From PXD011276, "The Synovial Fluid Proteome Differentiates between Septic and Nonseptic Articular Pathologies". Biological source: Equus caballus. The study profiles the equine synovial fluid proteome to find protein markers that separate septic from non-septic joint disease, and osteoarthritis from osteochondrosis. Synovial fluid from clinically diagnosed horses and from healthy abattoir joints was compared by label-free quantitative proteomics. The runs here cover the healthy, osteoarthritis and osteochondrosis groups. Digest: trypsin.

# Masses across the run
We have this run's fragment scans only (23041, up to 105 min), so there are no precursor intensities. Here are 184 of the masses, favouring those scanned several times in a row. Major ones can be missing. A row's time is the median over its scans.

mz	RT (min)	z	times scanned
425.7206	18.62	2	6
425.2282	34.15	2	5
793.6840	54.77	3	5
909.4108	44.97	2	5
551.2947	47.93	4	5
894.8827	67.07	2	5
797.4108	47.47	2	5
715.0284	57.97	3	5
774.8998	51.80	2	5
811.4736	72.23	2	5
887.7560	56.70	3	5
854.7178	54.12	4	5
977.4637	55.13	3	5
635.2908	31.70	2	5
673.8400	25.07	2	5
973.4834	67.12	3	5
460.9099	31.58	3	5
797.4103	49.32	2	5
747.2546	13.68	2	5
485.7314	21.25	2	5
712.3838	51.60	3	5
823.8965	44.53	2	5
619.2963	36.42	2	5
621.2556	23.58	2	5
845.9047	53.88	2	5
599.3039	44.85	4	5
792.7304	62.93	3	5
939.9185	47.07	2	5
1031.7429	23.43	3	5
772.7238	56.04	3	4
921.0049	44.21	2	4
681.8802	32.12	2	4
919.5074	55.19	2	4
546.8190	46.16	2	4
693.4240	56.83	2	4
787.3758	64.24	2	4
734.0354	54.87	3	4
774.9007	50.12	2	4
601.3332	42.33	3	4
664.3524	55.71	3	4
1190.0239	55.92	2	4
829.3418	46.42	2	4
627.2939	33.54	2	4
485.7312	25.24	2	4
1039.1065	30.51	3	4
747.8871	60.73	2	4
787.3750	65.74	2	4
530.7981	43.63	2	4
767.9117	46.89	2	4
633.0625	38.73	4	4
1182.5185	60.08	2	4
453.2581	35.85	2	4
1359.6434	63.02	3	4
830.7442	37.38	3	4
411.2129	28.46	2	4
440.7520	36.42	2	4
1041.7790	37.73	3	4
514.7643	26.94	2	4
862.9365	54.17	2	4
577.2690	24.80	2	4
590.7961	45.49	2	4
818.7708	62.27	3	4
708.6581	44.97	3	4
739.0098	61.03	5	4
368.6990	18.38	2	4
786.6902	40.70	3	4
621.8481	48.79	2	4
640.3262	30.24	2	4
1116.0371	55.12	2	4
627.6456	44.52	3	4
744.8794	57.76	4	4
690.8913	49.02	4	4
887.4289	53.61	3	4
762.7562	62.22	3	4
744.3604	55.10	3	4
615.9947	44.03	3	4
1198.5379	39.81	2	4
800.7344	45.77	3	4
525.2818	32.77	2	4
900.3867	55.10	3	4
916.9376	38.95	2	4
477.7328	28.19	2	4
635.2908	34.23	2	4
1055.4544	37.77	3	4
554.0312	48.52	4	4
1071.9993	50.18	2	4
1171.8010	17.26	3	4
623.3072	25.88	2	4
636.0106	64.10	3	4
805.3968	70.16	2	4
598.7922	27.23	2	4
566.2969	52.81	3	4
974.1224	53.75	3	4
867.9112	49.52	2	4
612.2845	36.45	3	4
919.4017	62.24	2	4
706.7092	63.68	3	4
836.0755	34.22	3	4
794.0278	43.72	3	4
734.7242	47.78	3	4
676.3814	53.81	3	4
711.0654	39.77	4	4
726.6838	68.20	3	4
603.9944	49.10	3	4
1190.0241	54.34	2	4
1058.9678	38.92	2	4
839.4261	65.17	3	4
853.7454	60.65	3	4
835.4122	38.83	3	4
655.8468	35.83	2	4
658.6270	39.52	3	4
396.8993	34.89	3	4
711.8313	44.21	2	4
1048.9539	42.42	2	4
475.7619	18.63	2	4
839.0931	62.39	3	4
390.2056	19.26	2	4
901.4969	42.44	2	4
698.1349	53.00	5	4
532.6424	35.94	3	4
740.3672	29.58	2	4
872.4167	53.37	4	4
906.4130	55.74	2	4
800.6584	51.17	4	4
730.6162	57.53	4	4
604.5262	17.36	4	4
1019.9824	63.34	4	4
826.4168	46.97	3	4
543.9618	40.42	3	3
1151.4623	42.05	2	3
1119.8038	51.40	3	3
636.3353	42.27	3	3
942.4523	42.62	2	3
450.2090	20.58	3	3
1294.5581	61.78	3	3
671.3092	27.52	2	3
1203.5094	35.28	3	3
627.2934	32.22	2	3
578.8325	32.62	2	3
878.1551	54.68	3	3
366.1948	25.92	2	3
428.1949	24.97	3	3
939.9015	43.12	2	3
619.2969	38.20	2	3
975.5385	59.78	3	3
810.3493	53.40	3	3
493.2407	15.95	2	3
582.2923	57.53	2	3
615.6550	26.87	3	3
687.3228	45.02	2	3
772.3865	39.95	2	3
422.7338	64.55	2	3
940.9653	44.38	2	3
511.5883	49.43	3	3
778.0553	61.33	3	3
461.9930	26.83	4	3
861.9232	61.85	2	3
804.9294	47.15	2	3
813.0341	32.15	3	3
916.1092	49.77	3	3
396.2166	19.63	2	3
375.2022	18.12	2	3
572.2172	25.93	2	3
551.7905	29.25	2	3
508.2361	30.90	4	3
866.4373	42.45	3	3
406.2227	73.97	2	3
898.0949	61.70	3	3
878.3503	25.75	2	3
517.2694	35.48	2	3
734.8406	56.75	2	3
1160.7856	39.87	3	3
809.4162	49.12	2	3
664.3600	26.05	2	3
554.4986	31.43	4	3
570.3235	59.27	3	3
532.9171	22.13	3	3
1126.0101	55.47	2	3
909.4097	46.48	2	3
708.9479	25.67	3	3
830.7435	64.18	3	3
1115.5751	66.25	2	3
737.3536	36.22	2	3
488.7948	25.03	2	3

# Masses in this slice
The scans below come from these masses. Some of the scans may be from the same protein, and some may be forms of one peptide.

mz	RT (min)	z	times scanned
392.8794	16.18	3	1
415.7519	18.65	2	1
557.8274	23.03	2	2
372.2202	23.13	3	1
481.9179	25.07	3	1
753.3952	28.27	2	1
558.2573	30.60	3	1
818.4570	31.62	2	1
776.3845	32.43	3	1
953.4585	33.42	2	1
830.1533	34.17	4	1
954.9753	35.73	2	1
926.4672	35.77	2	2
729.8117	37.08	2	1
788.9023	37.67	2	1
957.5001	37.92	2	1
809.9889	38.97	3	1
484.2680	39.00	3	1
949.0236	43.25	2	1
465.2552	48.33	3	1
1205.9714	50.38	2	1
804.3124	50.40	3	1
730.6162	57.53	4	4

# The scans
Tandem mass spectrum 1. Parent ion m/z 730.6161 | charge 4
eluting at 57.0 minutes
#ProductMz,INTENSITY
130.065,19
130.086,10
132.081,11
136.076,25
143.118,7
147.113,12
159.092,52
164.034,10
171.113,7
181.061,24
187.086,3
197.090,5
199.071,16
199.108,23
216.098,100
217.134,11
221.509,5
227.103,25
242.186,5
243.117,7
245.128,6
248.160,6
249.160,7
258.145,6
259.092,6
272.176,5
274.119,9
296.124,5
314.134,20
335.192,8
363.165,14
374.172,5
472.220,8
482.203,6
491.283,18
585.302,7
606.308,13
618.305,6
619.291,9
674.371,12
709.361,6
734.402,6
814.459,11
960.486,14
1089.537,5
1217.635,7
Best match: SQFPESWLWGIEELKEPEKN(deam)GVSTK
P(correct): 90%
Interpreted peaks: 130.086 y_1-NH3, 143.118 internal GI-CO, 147.113 y_1, 159.092 y_3-H2O^2, 171.113 internal GI, 199.071 b_2-NH3, 199.108 internal PE-CO, 216.098 b_2, 217.134 internal FP-CO, 227.103 internal PE, 242.186 internal LK, 245.128 internal FP, 248.160 y_2, 258.145 internal KE, 259.092 internal EE, 274.119 internal SW, 296.124 internal PES-H2O, 314.134 internal PES, 335.192 y_3, 363.165 b_3, 374.172 internal FPE, 491.283 y_5, 606.308 y_6, 734.402 y_7, 1089.537 y_10, 1217.635 y_11

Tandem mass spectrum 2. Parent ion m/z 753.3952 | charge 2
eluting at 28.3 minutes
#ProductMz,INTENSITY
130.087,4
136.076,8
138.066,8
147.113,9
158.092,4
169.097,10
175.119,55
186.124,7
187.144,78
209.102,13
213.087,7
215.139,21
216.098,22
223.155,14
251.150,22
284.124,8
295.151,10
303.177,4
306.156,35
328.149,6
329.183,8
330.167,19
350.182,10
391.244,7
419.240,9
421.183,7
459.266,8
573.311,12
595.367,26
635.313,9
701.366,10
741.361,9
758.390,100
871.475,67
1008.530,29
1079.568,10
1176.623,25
Best match: TLDPAHLGQNGVQR
P(correct): 99%
Interpreted peaks: 158.092 y_1-NH3, 169.097 internal PA, 175.119 y_1, 187.144 a_2, 209.102 internal AH, 213.087 internal DP, 215.139 b_2, 223.155 internal HL-CO, 251.150 internal HL, 284.124 internal DPA, 303.177 y_2, 306.156 internal PAH, 330.167 b_3, 419.240 internal PAHL, 421.183 internal DPAH, 459.266 y_4, 573.311 y_5, 635.313 b_6, 701.366 y_6, 741.361 y_7-NH3, 758.390 y_7, 871.475 y_8, 1008.530 y_9, 1079.568 y_10, 1176.623 y_11

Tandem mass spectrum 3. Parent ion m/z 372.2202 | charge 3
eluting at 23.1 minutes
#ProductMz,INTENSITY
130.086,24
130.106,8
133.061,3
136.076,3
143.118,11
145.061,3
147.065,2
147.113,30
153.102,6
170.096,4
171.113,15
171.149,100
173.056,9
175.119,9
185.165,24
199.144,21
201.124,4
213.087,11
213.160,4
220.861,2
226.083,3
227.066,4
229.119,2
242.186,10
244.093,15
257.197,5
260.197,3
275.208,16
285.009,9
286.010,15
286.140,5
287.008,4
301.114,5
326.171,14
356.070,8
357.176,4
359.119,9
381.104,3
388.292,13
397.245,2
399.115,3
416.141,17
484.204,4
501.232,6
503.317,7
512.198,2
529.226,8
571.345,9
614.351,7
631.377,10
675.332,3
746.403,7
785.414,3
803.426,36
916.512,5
Best match: VVLGDQDLKK
P(correct): 99%
Interpreted peaks: 130.086 y_1-NH3, 143.118 internal LG-CO, 145.061 internal GD-CO, 147.113 y_1, 171.113 internal LG, 171.149 a_2, 173.056 internal GD, 185.165 internal VL-CO, 199.144 b_2, 201.124 internal DL-CO, 213.160 internal VL, 229.119 internal DL, 242.186 internal LK, 244.093 internal DQ, 257.197 y_2-H2O, 275.208 y_2, 286.140 internal LGD, 301.114 internal GDQ, 357.176 internal QDL, 359.119 internal DQD, 388.292 y_3, 416.141 internal GDQD, 503.317 y_4, 614.351 y_5-NH3, 631.377 y_5, 746.403 y_6, 785.414 y_7-H2O, 803.426 y_7, 916.512 y_8

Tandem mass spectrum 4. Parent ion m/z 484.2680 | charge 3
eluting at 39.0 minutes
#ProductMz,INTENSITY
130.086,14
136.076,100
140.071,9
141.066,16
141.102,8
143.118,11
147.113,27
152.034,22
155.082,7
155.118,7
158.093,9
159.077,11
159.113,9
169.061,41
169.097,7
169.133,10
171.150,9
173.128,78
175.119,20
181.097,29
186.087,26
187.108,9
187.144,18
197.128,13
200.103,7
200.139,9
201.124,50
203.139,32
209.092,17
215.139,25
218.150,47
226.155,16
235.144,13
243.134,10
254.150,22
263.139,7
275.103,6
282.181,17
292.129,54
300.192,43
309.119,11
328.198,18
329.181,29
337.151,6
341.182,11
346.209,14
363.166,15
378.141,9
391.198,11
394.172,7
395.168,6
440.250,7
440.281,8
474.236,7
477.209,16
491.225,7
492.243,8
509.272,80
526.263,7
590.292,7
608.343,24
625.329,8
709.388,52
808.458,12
Best match: GQGTLSVVTVYQAK
P(correct): 99%
Interpreted peaks: 130.086 y_1-NH3, 136.076 Imm-Y, 141.066 internal GT-H2O, 147.113 y_1, 158.093 a_2, 159.077 internal GT, 159.113 internal SV-CO, 169.061 b_2-NH3, 169.097 internal SV-H2O, 186.087 b_2, 187.108 internal SV, 187.144 internal TL-CO, 197.128 internal TL-H2O, 200.103 internal QA, 200.139 y_2-H2O, 201.124 y_2-NH3, 215.139 internal TL, 218.150 y_2, 235.144 internal VY-CO, 263.139 internal VY, 282.181 internal LSV-H2O, 292.129 internal YQ, 300.192 internal LSV, 328.198 y_3-H2O, 329.181 y_3-NH3, 346.209 y_3, 363.166 internal YQA, 391.198 internal VYQ, 492.243 y_4-NH3, 509.272 y_4, 526.263 b_6-H2O, 608.343 y_5, 625.329 b_7-H2O, 709.388 y_6, 808.458 y_7

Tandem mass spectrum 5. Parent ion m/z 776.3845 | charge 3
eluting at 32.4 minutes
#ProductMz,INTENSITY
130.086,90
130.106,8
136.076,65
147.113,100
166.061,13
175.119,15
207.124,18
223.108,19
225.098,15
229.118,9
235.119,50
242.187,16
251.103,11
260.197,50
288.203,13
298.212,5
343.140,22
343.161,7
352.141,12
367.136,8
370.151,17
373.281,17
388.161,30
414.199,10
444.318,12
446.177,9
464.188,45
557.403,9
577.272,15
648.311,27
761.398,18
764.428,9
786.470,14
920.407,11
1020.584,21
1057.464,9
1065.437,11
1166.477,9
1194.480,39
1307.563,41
Best match: YSHYNERDEIPHNDIALLK
P(correct): 99%
Interpreted peaks: 130.086 y_1-NH3, 136.076 Imm-Y, 147.113 y_1, 207.124 internal PH-CO, 223.108 a_2, 225.098 internal SH, 229.118 internal DI, 235.119 internal PH, 242.187 y_2-H2O, 251.103 b_2, 260.197 y_2, 298.212 internal IAL, 343.161 internal NDI, 367.136 internal HND, 370.151 b_3-H2O, 373.281 y_3, 388.161 b_3, 414.199 internal NDIA, 444.318 y_4, 464.188 internal PHND, 557.403 y_5, 577.272 internal PHNDI, 648.311 internal PHNDIA, 786.470 y_7, 1020.584 y_9, 1065.437 b_8, 1194.480 b_9, 1307.563 b_10

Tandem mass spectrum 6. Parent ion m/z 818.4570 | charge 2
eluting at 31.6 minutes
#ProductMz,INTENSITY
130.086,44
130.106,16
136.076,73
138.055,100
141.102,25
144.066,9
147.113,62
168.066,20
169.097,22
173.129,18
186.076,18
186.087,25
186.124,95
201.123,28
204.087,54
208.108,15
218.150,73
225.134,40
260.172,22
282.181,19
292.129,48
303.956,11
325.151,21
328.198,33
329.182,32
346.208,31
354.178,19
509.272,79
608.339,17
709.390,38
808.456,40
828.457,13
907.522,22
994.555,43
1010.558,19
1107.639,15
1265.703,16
Against scan 4, this peptide measures about 185.12 Da heavier. The peaks in common include that scan's y_1, y_2, y_3, y_4, y_5, y_6 and y_7.
Best match: GKGQGTLSVVTVYQAK
P(correct): 99%
Interpreted peaks: 130.086 y_1-NH3, 136.076 Imm-Y, 147.113 y_1, 169.097 b_2-NH3, 186.087 internal GQ, 186.124 b_2, 201.123 y_2-NH3, 218.150 y_2, 225.134 b_3-H2O, 292.129 internal YQ, 328.198 y_3-H2O, 329.182 y_3-NH3, 346.208 y_3, 354.178 b_4-NH3, 509.272 y_4, 608.339 y_5, 709.390 y_6, 808.456 y_7, 828.457 b_9, 907.522 y_8, 994.555 y_9, 1010.558 b_11-H2O, 1107.639 y_10, 1265.703 y_12

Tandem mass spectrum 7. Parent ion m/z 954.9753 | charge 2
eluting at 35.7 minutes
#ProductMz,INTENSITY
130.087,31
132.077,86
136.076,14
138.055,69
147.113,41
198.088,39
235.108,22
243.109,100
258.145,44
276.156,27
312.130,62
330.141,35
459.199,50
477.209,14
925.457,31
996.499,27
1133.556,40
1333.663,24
Best match: (cam)-GQSFVTVHASFGGTTVEK
P(correct): 75%
Interpreted peaks: 130.087 y_1-NH3, 147.113 y_1, 235.108 internal SF, 243.109 b_2, 258.145 y_2-H2O, 276.156 y_2, 312.130 b_3-H2O, 330.141 b_3, 459.199 b_4-H2O, 477.209 b_4, 925.457 y_9, 996.499 y_10, 1133.556 y_11, 1333.663 y_13

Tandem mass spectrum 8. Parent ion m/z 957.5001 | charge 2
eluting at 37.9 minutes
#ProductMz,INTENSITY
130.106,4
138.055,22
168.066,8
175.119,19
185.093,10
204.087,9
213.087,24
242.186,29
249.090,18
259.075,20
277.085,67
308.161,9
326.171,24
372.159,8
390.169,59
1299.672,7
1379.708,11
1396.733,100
Best match: M(ox)ELKPGETLNVNFHLR
P(correct): 90%
Interpreted peaks: 175.119 y_1, 213.087 b_2-CH4SO, 242.186 internal LK, 249.090 a_2, 259.075 b_2-H2O, 277.085 b_2, 326.171 b_3-CH4SO, 372.159 b_3-H2O, 390.169 b_3, 1299.672 y_11, 1379.708 y_12-NH3, 1396.733 y_12

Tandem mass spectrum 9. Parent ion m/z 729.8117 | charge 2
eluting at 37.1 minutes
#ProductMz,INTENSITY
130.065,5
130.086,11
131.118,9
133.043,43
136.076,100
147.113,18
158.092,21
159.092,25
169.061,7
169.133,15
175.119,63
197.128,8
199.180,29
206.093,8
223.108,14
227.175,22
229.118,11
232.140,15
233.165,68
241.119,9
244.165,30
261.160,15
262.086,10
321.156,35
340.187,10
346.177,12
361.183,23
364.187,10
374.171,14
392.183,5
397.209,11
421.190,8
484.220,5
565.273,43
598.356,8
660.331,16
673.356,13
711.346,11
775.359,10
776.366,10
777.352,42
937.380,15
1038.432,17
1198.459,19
Best match: FIC(cam)TC(cam)PDGFQ(deam)GR
P(correct): 99%
Interpreted peaks: 133.043 Imm-C(cam), 158.092 y_1-NH3, 175.119 y_1, 232.140 y_2, 233.165 a_2, 261.160 b_2, 361.183 y_3, 421.190 b_3, 565.273 y_5, 777.352 y_7, 937.380 y_8, 1038.432 y_9, 1198.459 y_10

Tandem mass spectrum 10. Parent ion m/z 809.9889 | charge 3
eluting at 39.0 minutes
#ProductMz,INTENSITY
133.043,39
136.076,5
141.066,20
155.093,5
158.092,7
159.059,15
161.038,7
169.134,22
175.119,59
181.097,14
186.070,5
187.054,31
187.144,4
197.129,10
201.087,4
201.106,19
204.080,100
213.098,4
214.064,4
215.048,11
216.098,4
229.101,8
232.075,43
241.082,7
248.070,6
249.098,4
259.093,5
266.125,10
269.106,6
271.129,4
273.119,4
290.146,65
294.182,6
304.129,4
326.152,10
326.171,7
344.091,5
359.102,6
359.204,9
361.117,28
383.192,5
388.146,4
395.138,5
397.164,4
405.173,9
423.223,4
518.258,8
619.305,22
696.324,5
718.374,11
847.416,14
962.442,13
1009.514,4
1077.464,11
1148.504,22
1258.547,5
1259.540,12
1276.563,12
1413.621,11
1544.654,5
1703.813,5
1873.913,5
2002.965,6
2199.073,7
Best match: C(cam)AEESC(cam)FMHQADDEVTLDDR
P(correct): 99%
Interpreted peaks: 133.043 a_1, 158.092 y_1-NH3, 175.119 y_1, 201.087 internal AE, 204.080 a_2, 214.064 b_2-H2O, 232.075 b_2, 241.082 internal EE-H2O, 248.070 internal SC(cam), 259.093 internal EE, 266.125 internal HQ, 269.106 internal MH, 273.119 y_2-NH3, 290.146 y_2, 361.117 b_3, 388.146 y_3-NH3, 395.138 internal SC(cam)F, 397.164 internal MHQ, 405.173 y_3, 518.258 y_4, 619.305 y_5, 718.374 y_6, 847.416 y_7, 962.442 y_8, 1077.464 y_9, 1148.504 y_10, 1258.547 y_11-H2O, 1259.540 y_11-NH3, 1276.563 y_11, 1413.621 y_12, 1544.654 y_13

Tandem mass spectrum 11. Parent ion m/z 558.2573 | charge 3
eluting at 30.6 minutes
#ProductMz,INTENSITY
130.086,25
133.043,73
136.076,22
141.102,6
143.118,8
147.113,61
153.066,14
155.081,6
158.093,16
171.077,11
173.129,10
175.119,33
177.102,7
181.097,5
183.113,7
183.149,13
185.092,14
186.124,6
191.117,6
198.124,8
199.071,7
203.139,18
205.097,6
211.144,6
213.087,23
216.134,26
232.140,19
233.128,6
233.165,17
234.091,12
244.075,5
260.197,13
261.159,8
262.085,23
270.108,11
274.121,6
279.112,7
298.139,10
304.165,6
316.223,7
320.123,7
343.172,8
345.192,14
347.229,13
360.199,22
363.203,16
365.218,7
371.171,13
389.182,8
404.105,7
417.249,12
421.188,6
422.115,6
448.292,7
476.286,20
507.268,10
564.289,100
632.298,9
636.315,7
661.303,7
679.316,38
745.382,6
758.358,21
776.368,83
Best match: SKFIC(cam)TC(cam)PDGFQGR
P(correct): 99%
Interpreted peaks: 133.043 Imm-C(cam), 158.093 y_1-NH3, 175.119 y_1, 177.102 internal GF-CO, 185.092 internal PD-CO, 198.124 b_2-H2O, 205.097 internal GF, 213.087 internal PD, 216.134 b_2, 232.140 y_2, 233.165 internal FI-CO, 234.091 internal C(cam)T-CO, 244.075 internal C(cam)T-H2O, 261.159 internal FI, 262.085 internal C(cam)T, 270.108 internal PDG, 274.121 internal IC(cam), 320.123 internal DGF, 343.172 y_3-NH3, 345.192 b_3-H2O, 360.199 y_3, 363.203 b_3, 404.105 internal C(cam)TC(cam)-H2O, 421.188 internal FIC(cam), 422.115 internal C(cam)TC(cam), 448.292 a_4, 476.286 b_4, 507.268 y_4, 564.289 y_5, 636.315 b_5, 661.303 y_6-H2O, 679.316 y_6, 758.358 y_7-H2O, 776.368 y_7

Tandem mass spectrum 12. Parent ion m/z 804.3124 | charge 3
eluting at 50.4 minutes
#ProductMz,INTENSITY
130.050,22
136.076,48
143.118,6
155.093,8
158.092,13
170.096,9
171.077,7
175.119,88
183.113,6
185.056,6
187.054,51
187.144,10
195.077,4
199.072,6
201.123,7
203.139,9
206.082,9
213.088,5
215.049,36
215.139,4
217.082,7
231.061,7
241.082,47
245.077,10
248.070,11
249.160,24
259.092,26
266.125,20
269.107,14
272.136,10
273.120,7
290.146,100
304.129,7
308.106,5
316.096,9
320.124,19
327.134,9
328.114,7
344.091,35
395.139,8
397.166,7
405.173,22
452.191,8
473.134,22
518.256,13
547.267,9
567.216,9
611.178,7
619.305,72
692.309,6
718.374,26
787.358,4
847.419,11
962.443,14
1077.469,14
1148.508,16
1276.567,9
Relative to scan 10, the neutral mass is about 17.03 Da lighter. The peaks in common include scan 10's y_4, y_5, y_6, y_7, y_8, y_9, y_10 and y_11. Shifted by that mass: scan 10's b_2 to 215.049, b_3 to 344.091.
Best match: C(pyrocam)AEESC(cam)FMHQADDEVTLDDR
P(correct): 75%
Interpreted peaks: 158.092 y_1-NH3, 175.119 y_1, 183.113 internal VT-H2O, 187.054 a_2, 187.144 internal TL-CO, 199.072 internal ES-H2O, 201.123 internal VT, 215.049 b_2, 215.139 internal TL, 217.082 internal ES, 231.061 internal DD, 241.082 internal EE-H2O, 245.077 internal DE, 248.070 internal SC(cam), 259.092 internal EE, 266.125 internal HQ, 269.107 internal MH, 272.136 y_2-H2O, 273.120 y_2-NH3, 290.146 y_2, 308.106 internal C(cam)F, 316.096 a_3, 344.091 b_3, 395.139 internal SC(cam)F, 397.166 internal MHQ, 405.173 y_3, 452.191 internal HQAD, 473.134 b_4, 518.256 y_4, 619.305 y_5, 718.374 y_6, 847.419 y_7, 962.443 y_8, 1077.469 y_9, 1148.508 y_10, 1276.567 y_11

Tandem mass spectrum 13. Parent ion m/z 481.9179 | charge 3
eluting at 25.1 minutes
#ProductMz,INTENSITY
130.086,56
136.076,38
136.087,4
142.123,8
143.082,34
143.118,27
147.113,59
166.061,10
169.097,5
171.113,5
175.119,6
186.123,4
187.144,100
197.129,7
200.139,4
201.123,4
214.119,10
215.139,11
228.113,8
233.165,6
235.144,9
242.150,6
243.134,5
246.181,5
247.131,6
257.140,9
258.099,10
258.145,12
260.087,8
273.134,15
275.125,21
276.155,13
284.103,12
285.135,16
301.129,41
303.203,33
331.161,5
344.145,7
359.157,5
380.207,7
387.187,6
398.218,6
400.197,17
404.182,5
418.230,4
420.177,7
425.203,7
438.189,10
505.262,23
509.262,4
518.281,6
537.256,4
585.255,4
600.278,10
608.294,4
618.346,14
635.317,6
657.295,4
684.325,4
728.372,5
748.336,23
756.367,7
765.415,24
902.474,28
Best match: AAVYHHFISDGVK
P(correct): 99%
Interpreted peaks: 130.086 y_1-NH3, 136.076 Imm-Y, 143.082 b_2, 147.113 y_1, 242.150 b_3, 246.181 y_2, 260.087 internal SDG, 303.203 y_3, 331.161 b_6-H2O^2, 359.157 internal SDGV, 398.218 internal HFI, 400.197 internal VYH, 418.230 y_4, 438.189 internal YHH, 505.262 y_5, 537.256 internal VYHH, 585.255 internal YHHF, 618.346 y_6, 765.415 y_7, 902.474 y_8

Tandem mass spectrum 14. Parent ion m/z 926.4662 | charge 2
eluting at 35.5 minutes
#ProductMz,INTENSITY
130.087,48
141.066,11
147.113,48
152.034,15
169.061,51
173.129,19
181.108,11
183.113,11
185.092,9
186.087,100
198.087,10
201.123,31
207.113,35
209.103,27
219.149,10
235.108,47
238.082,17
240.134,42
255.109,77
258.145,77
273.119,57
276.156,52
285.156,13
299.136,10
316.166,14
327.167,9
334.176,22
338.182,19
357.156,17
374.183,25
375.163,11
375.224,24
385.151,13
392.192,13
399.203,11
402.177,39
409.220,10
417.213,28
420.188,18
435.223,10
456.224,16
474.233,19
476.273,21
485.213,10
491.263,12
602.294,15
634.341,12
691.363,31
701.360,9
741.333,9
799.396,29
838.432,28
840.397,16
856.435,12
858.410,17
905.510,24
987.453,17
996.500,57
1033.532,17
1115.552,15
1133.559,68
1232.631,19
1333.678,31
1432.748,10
Best match: GQSFVTVHASFGGTTVEK
P(correct): 99%
Interpreted peaks: 130.087 y_1-NH3, 147.113 y_1, 169.061 b_2-NH3, 173.129 internal VT-CO, 181.108 internal HA-CO, 183.113 internal VT-H2O, 186.087 b_2, 201.123 internal VT, 207.113 internal SF-CO, 209.103 internal HA, 235.108 internal SF, 255.109 b_3-H2O, 258.145 y_2-H2O, 273.119 b_3, 276.156 y_2, 316.166 internal SFV-H2O, 334.176 internal SFV, 338.182 internal TVH, 375.224 y_3, 392.192 a_4, 402.177 b_4-H2O, 409.220 internal TVHA, 420.188 b_4, 435.223 internal SFVT, 476.273 y_4, 602.294 b_6-H2O, 634.341 y_6, 691.363 y_7, 701.360 b_7-H2O, 838.432 y_8, 856.435 b_8, 996.500 y_10, 1115.552 y_11-H2O, 1133.559 y_11, 1232.631 y_12, 1333.678 y_13, 1432.748 y_14

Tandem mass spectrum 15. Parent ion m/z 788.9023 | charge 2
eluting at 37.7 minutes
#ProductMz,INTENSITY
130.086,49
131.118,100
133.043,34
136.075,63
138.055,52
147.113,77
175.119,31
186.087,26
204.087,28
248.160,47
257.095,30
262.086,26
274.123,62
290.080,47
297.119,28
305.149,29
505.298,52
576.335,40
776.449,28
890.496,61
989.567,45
Best match: IC(cam)EGQVNSLAGSITK
P(correct): 99%
Interpreted peaks: 130.086 y_1-NH3, 133.043 Imm-C(cam), 147.113 y_1, 186.087 internal GQ, 248.160 y_2, 262.086 internal C(cam)E-CO, 274.123 b_2, 290.080 internal C(cam)E, 505.298 y_5, 576.335 y_6, 776.449 y_8, 890.496 y_9, 989.567 y_10

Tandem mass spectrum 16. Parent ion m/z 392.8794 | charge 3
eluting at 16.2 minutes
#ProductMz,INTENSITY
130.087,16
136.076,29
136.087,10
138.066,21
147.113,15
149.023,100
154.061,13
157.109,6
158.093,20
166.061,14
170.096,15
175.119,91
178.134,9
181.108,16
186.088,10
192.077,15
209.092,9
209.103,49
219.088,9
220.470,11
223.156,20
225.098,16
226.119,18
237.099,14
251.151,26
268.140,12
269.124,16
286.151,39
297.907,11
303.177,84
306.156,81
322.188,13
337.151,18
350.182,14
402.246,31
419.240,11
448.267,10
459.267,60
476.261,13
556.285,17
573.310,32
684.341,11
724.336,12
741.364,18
Relative to scan 2, this peptide measures about 329.16 Da lighter. Shared peaks include that scan's y_1, y_2, y_4 and y_5. Shifted by that mass: scan 2's b_6 to 306.156 (b_3 here).
Best match: PAHLGQNGVQR
P(correct): 99%
Interpreted peaks: 157.109 y_1-H2O, 158.093 y_1-NH3, 175.119 y_1, 181.108 internal AH-CO, 186.088 internal GQ, 209.103 internal AH, 223.156 internal HL-CO, 251.151 internal HL, 286.151 y_2-NH3, 303.177 y_2, 306.156 b_3, 322.188 internal AHL, 402.246 y_3, 419.240 b_4, 448.267 a_5, 459.267 y_4, 476.261 b_5, 556.285 y_5-NH3, 573.310 y_5, 684.341 y_6-NH3, 741.364 y_7-NH3

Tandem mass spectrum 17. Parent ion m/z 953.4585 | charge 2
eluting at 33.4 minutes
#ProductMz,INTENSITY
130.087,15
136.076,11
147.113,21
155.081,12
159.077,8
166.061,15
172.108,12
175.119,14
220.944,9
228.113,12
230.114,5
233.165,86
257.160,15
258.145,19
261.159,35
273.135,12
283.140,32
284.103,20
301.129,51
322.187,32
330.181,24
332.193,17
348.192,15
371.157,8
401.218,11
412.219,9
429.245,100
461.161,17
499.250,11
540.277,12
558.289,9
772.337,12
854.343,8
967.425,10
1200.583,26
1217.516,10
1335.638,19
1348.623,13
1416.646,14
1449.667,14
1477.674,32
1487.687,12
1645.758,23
Best match: FLSAATDGNRWEEPGQK
P(correct): 99%
Interpreted peaks: 130.087 y_1-NH3, 147.113 y_1, 155.081 internal PG, 159.077 internal SA, 230.114 internal SAA, 233.165 a_2, 257.160 y_2-H2O, 258.145 y_2-NH3, 261.159 b_2, 283.140 internal PGQ, 330.181 b_3-H2O, 332.193 y_3, 348.192 b_3, 401.218 b_4-H2O, 412.219 y_4-NH3, 429.245 y_4, 540.277 y_5-H2O, 558.289 y_5, 1200.583 y_10, 1348.623 b_12, 1416.646 y_12, 1449.667 a_13, 1477.674 b_13, 1487.687 y_13, 1645.758 y_15

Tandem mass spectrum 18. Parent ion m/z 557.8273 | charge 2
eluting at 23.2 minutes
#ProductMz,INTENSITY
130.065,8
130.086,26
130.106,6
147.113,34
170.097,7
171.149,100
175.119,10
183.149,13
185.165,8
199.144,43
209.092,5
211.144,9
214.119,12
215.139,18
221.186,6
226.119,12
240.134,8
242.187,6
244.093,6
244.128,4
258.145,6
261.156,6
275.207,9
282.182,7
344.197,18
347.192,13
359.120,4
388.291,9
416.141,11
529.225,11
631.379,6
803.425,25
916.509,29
The same neutral mass as scan 3, at another charge and at about the same time. Recurring here: that scan's b_2, y_1, y_2, y_3, y_5, y_7 and y_8.
Best match: VVLGDQDLKK
P(correct): 99%
Interpreted peaks: 130.086 y_1-NH3, 147.113 y_1, 171.149 a_2, 199.144 b_2, 242.187 internal LK, 244.093 internal DQ, 275.207 y_2, 359.120 internal DQD, 388.291 y_3, 416.141 internal GDQD, 631.379 y_5, 803.425 y_7, 916.509 y_8

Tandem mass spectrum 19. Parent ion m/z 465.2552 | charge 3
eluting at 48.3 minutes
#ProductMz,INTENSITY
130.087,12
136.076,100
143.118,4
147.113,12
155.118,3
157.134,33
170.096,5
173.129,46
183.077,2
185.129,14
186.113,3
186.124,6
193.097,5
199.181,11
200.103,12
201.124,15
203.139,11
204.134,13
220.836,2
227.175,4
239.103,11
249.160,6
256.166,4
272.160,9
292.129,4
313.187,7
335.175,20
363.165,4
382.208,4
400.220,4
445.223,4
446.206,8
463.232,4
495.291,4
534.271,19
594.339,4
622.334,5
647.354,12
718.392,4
Best match: TVAIAGYALAQMGK
P(correct): 99%
Interpreted peaks: 130.087 y_1-NH3, 136.076 Imm-Y, 147.113 y_1, 157.134 internal AI-CO, 173.129 a_2, 185.129 internal AI, 186.124 y_2-H2O, 200.103 internal AQ, 201.124 b_2, 204.134 y_2, 256.166 internal AIA, 272.160 b_3, 292.129 internal AGY, 313.187 internal LAQ, 335.175 y_3, 363.165 internal AGYA, 445.223 y_4-H2O, 446.206 y_4-NH3, 463.232 y_4, 495.291 b_6-H2O, 534.271 y_5, 647.354 y_6, 718.392 y_7

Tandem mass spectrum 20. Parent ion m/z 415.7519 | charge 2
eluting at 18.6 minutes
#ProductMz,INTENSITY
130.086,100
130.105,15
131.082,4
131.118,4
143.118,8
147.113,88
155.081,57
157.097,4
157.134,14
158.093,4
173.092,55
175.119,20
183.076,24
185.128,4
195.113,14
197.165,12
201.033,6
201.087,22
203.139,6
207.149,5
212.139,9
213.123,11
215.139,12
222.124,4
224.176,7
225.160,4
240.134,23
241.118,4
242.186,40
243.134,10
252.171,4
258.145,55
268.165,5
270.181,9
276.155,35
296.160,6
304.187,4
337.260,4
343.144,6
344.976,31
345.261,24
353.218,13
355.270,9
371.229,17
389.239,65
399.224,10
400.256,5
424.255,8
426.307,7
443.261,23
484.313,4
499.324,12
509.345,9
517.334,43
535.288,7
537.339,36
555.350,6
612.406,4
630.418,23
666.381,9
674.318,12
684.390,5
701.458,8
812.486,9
Best match: EALKLEK
P(correct): 99%
Interpreted peaks: 130.086 y_1-NH3, 147.113 y_1, 157.134 internal AL-CO, 173.092 a_2, 183.076 b_2-H2O, 185.128 internal AL, 201.087 b_2, 213.123 b_4-NH3^2, 215.139 internal LE-CO, 242.186 internal LK, 243.134 internal LE, 258.145 y_2-H2O, 276.155 y_2, 296.160 b_3-H2O, 355.270 internal LKL, 371.229 y_3-H2O, 389.239 y_3, 424.255 b_4-H2O, 426.307 internal ALKL, 484.313 internal LKLE, 499.324 y_4-H2O, 517.334 y_4, 537.339 b_5-H2O, 555.350 b_5, 612.406 y_5-H2O, 630.418 y_5, 666.381 b_6-H2O, 684.390 b_6, 701.458 y_6

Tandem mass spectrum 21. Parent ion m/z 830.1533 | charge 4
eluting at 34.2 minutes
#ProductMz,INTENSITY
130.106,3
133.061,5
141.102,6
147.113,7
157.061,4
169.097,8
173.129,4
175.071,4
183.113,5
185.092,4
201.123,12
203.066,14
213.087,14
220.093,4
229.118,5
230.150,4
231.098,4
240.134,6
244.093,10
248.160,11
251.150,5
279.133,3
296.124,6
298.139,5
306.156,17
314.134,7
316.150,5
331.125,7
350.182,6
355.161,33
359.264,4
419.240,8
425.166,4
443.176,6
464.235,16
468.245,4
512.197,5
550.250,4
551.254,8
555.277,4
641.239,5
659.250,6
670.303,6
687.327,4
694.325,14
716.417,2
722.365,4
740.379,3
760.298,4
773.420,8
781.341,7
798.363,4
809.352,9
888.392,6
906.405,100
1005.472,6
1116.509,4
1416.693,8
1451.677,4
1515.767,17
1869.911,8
Best match: PAHLGQNGVQREEVPAADLSDQVPDTESETK
P(correct): 90%
Interpreted peaks: 141.102 a_2, 147.113 y_1, 169.097 b_2, 173.129 internal LS-CO, 175.071 internal SD-CO, 183.113 internal LS-H2O, 185.092 internal PD-CO, 201.123 internal LS, 203.066 internal SD, 213.087 internal PD, 229.118 internal EV, 230.150 y_2-H2O, 231.098 internal TE, 240.134 internal PAA, 244.093 internal DQ, 248.160 y_2, 251.150 internal HL, 296.124 internal PDT-H2O, 298.139 internal DLS-H2O, 306.156 b_3, 314.134 internal PDT, 316.150 internal DLS, 331.125 internal SDQ, 355.161 internal PAAD, 419.240 b_4, 443.176 internal PDTE, 464.235 y_4, 468.245 internal PAADL, 555.277 internal PAADLS, 659.250 internal PDTESE, 694.325 y_6, 809.352 y_7, 888.392 y_8-H2O, 906.405 y_8, 1005.472 y_9, 1116.509 y_10-NH3, 1416.693 b_13, 1515.767 b_14, 1869.911 b_18

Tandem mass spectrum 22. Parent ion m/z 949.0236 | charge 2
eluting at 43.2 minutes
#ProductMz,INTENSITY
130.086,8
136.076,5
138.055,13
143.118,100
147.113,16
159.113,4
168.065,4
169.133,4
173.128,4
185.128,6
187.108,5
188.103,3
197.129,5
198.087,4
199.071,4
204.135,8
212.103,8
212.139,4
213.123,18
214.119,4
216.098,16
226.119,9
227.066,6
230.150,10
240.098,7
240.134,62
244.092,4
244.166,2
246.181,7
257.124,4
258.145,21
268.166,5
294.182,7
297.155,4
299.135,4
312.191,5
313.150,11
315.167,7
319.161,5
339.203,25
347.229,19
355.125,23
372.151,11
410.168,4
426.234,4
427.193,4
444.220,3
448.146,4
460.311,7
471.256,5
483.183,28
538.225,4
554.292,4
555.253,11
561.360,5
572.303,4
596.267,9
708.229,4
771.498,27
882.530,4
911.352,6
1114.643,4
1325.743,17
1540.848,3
Best match: (cam)-LSVNTPNSQQPLTITVK
P(correct): 75%
Interpreted peaks: 130.086 y_1-NH3, 143.118 a_1, 147.113 y_1, 159.113 internal SV-CO, 187.108 internal SV, 188.103 internal NT-CO, 198.087 internal NT-H2O, 212.103 internal PN, 214.119 internal VN, 216.098 internal NT, 226.119 internal QP, 230.150 a_2, 240.134 b_2-H2O, 246.181 y_2, 257.124 internal QQ, 258.145 b_2, 294.182 internal PLT-H2O, 297.155 internal VNT-H2O, 299.135 internal PNS, 312.191 internal PLT, 313.150 internal NTP, 315.167 internal VNT, 339.203 b_3-H2O, 347.229 y_3, 427.193 internal NTPN, 460.311 y_4, 471.256 b_4, 554.292 b_5-H2O, 555.253 internal PNSQQ, 561.360 y_5, 572.303 b_5, 771.498 y_7, 882.530 y_8-NH3, 1114.643 y_10, 1325.743 y_12

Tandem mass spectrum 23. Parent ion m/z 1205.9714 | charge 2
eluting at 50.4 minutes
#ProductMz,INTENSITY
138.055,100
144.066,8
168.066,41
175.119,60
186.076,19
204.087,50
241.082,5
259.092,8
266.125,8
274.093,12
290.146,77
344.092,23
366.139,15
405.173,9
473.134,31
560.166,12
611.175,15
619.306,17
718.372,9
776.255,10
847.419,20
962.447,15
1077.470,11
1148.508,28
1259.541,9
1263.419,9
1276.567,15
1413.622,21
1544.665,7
Best match: C(pyrocam)AEESC(cam)FMHQADDEVTLDDR
P(correct): 40%
Interpreted peaks: 175.119 y_1, 241.082 internal EE-H2O, 259.092 internal EE, 266.125 internal HQ, 290.146 y_2, 344.092 b_3, 405.173 y_3, 473.134 b_4, 560.166 b_5, 619.306 y_5, 718.372 y_6, 847.419 y_7, 962.447 y_8, 1077.470 y_9, 1148.508 y_10, 1259.541 y_11-NH3, 1263.419 b_10, 1276.567 y_11, 1413.622 y_12, 1544.665 y_13

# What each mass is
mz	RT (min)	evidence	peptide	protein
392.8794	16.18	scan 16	PAHLGQNGVQR	a variant or close relative of Complement C3 (A0A9L0RG95)
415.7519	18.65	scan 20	EALKLEK	a variant or close relative of Complement C3 (A0A9L0RG95)
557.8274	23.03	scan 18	VVLGDQDLKK	HABP2
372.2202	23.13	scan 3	VVLGDQDLKK	HABP2
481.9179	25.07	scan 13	AAVYHHFISDGVK	a variant or close relative of Complement C3 (A0A9L0RG95)
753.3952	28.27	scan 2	TLDPAHLGQNGVQR	a variant or close relative of Complement C3 (A0A9L0RG95)
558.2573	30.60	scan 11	SKFIC(cam)TC(cam)PDGFQGR	HABP2
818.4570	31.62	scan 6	GKGQGTLSVVTVYQAK	a variant or close relative of Complement C3 (A0A9L0RG95)
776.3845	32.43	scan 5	YSHYNERDEIPHNDIALLK	HABP2
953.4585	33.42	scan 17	FLSAATDGNRWEEPGQK	a variant or close relative of Complement C3 (A0A9L0RG95)
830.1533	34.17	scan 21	PAHLGQNGVQREEVPAADLSDQVPDTESETK	a variant or close relative of Complement C3 (A0A9L0RG95)
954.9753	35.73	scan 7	(cam)-GQSFVTVHASFGGTTVEK (uncertain)	Complement C3 (A0A9L0RG95), if the peptide is right
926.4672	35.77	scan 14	GQSFVTVHASFGGTTVEK	Complement C3 (A0A9L0RG95)
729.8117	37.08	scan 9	FIC(cam)TC(cam)PDGFQ(deam)GR	HABP2
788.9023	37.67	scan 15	IC(cam)EGQVNSLAGSITK	a variant or close relative of Complement C3 (A0A9L0RG95)
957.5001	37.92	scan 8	M(ox)ELKPGETLNVNFHLR	a variant or close relative of Complement C3 (A0A9L0RG95)
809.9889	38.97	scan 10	C(cam)AEESC(cam)FMHQADDEVTLDDR	a variant or close relative of Complement C3 (A0A9L0RG95)
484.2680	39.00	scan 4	GQGTLSVVTVYQAK	a variant or close relative of Complement C3 (A0A9L0RG95)
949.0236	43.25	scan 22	(cam)-LSVNTPNSQQPLTITVK (uncertain)	a variant or close relative of Complement C3 (A0A9L0RG95), if the peptide is right
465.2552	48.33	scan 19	TVAIAGYALAQMGK	a variant or close relative of Complement C3 (A0A9L0RG95)
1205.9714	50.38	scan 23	C(pyrocam)AEESC(cam)FMHQADDEVTLDDR (only a guess)	a variant or close relative of Complement C3 (A0A9L0RG95), if the peptide is right
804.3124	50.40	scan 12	C(pyrocam)AEESC(cam)FMHQADDEVTLDDR (uncertain)	a variant or close relative of Complement C3 (A0A9L0RG95), if the peptide is right
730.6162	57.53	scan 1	SQFPESWLWGIEELKEPEKN(deam)GVSTK	a variant or close relative of Complement C3 (A0A9L0RG95)

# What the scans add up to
- Scans 1, 2, 4, 6, 8, 10, 13, 14, 15, 16, 17, 19, 20 and 21: 14 peptides of Complement C3 (C3, A0A9L0RG95) or of its close relatives. Scans 7, 12, 22 and 23 may belong here too.
- Scans 3, 5, 9, 11 and 18: 4 peptides of Factor VII-activating protease (HABP2, A0A5F5PJC3). These scans cover residues 131-144, 332-341 and 357-375 of its 519 residues.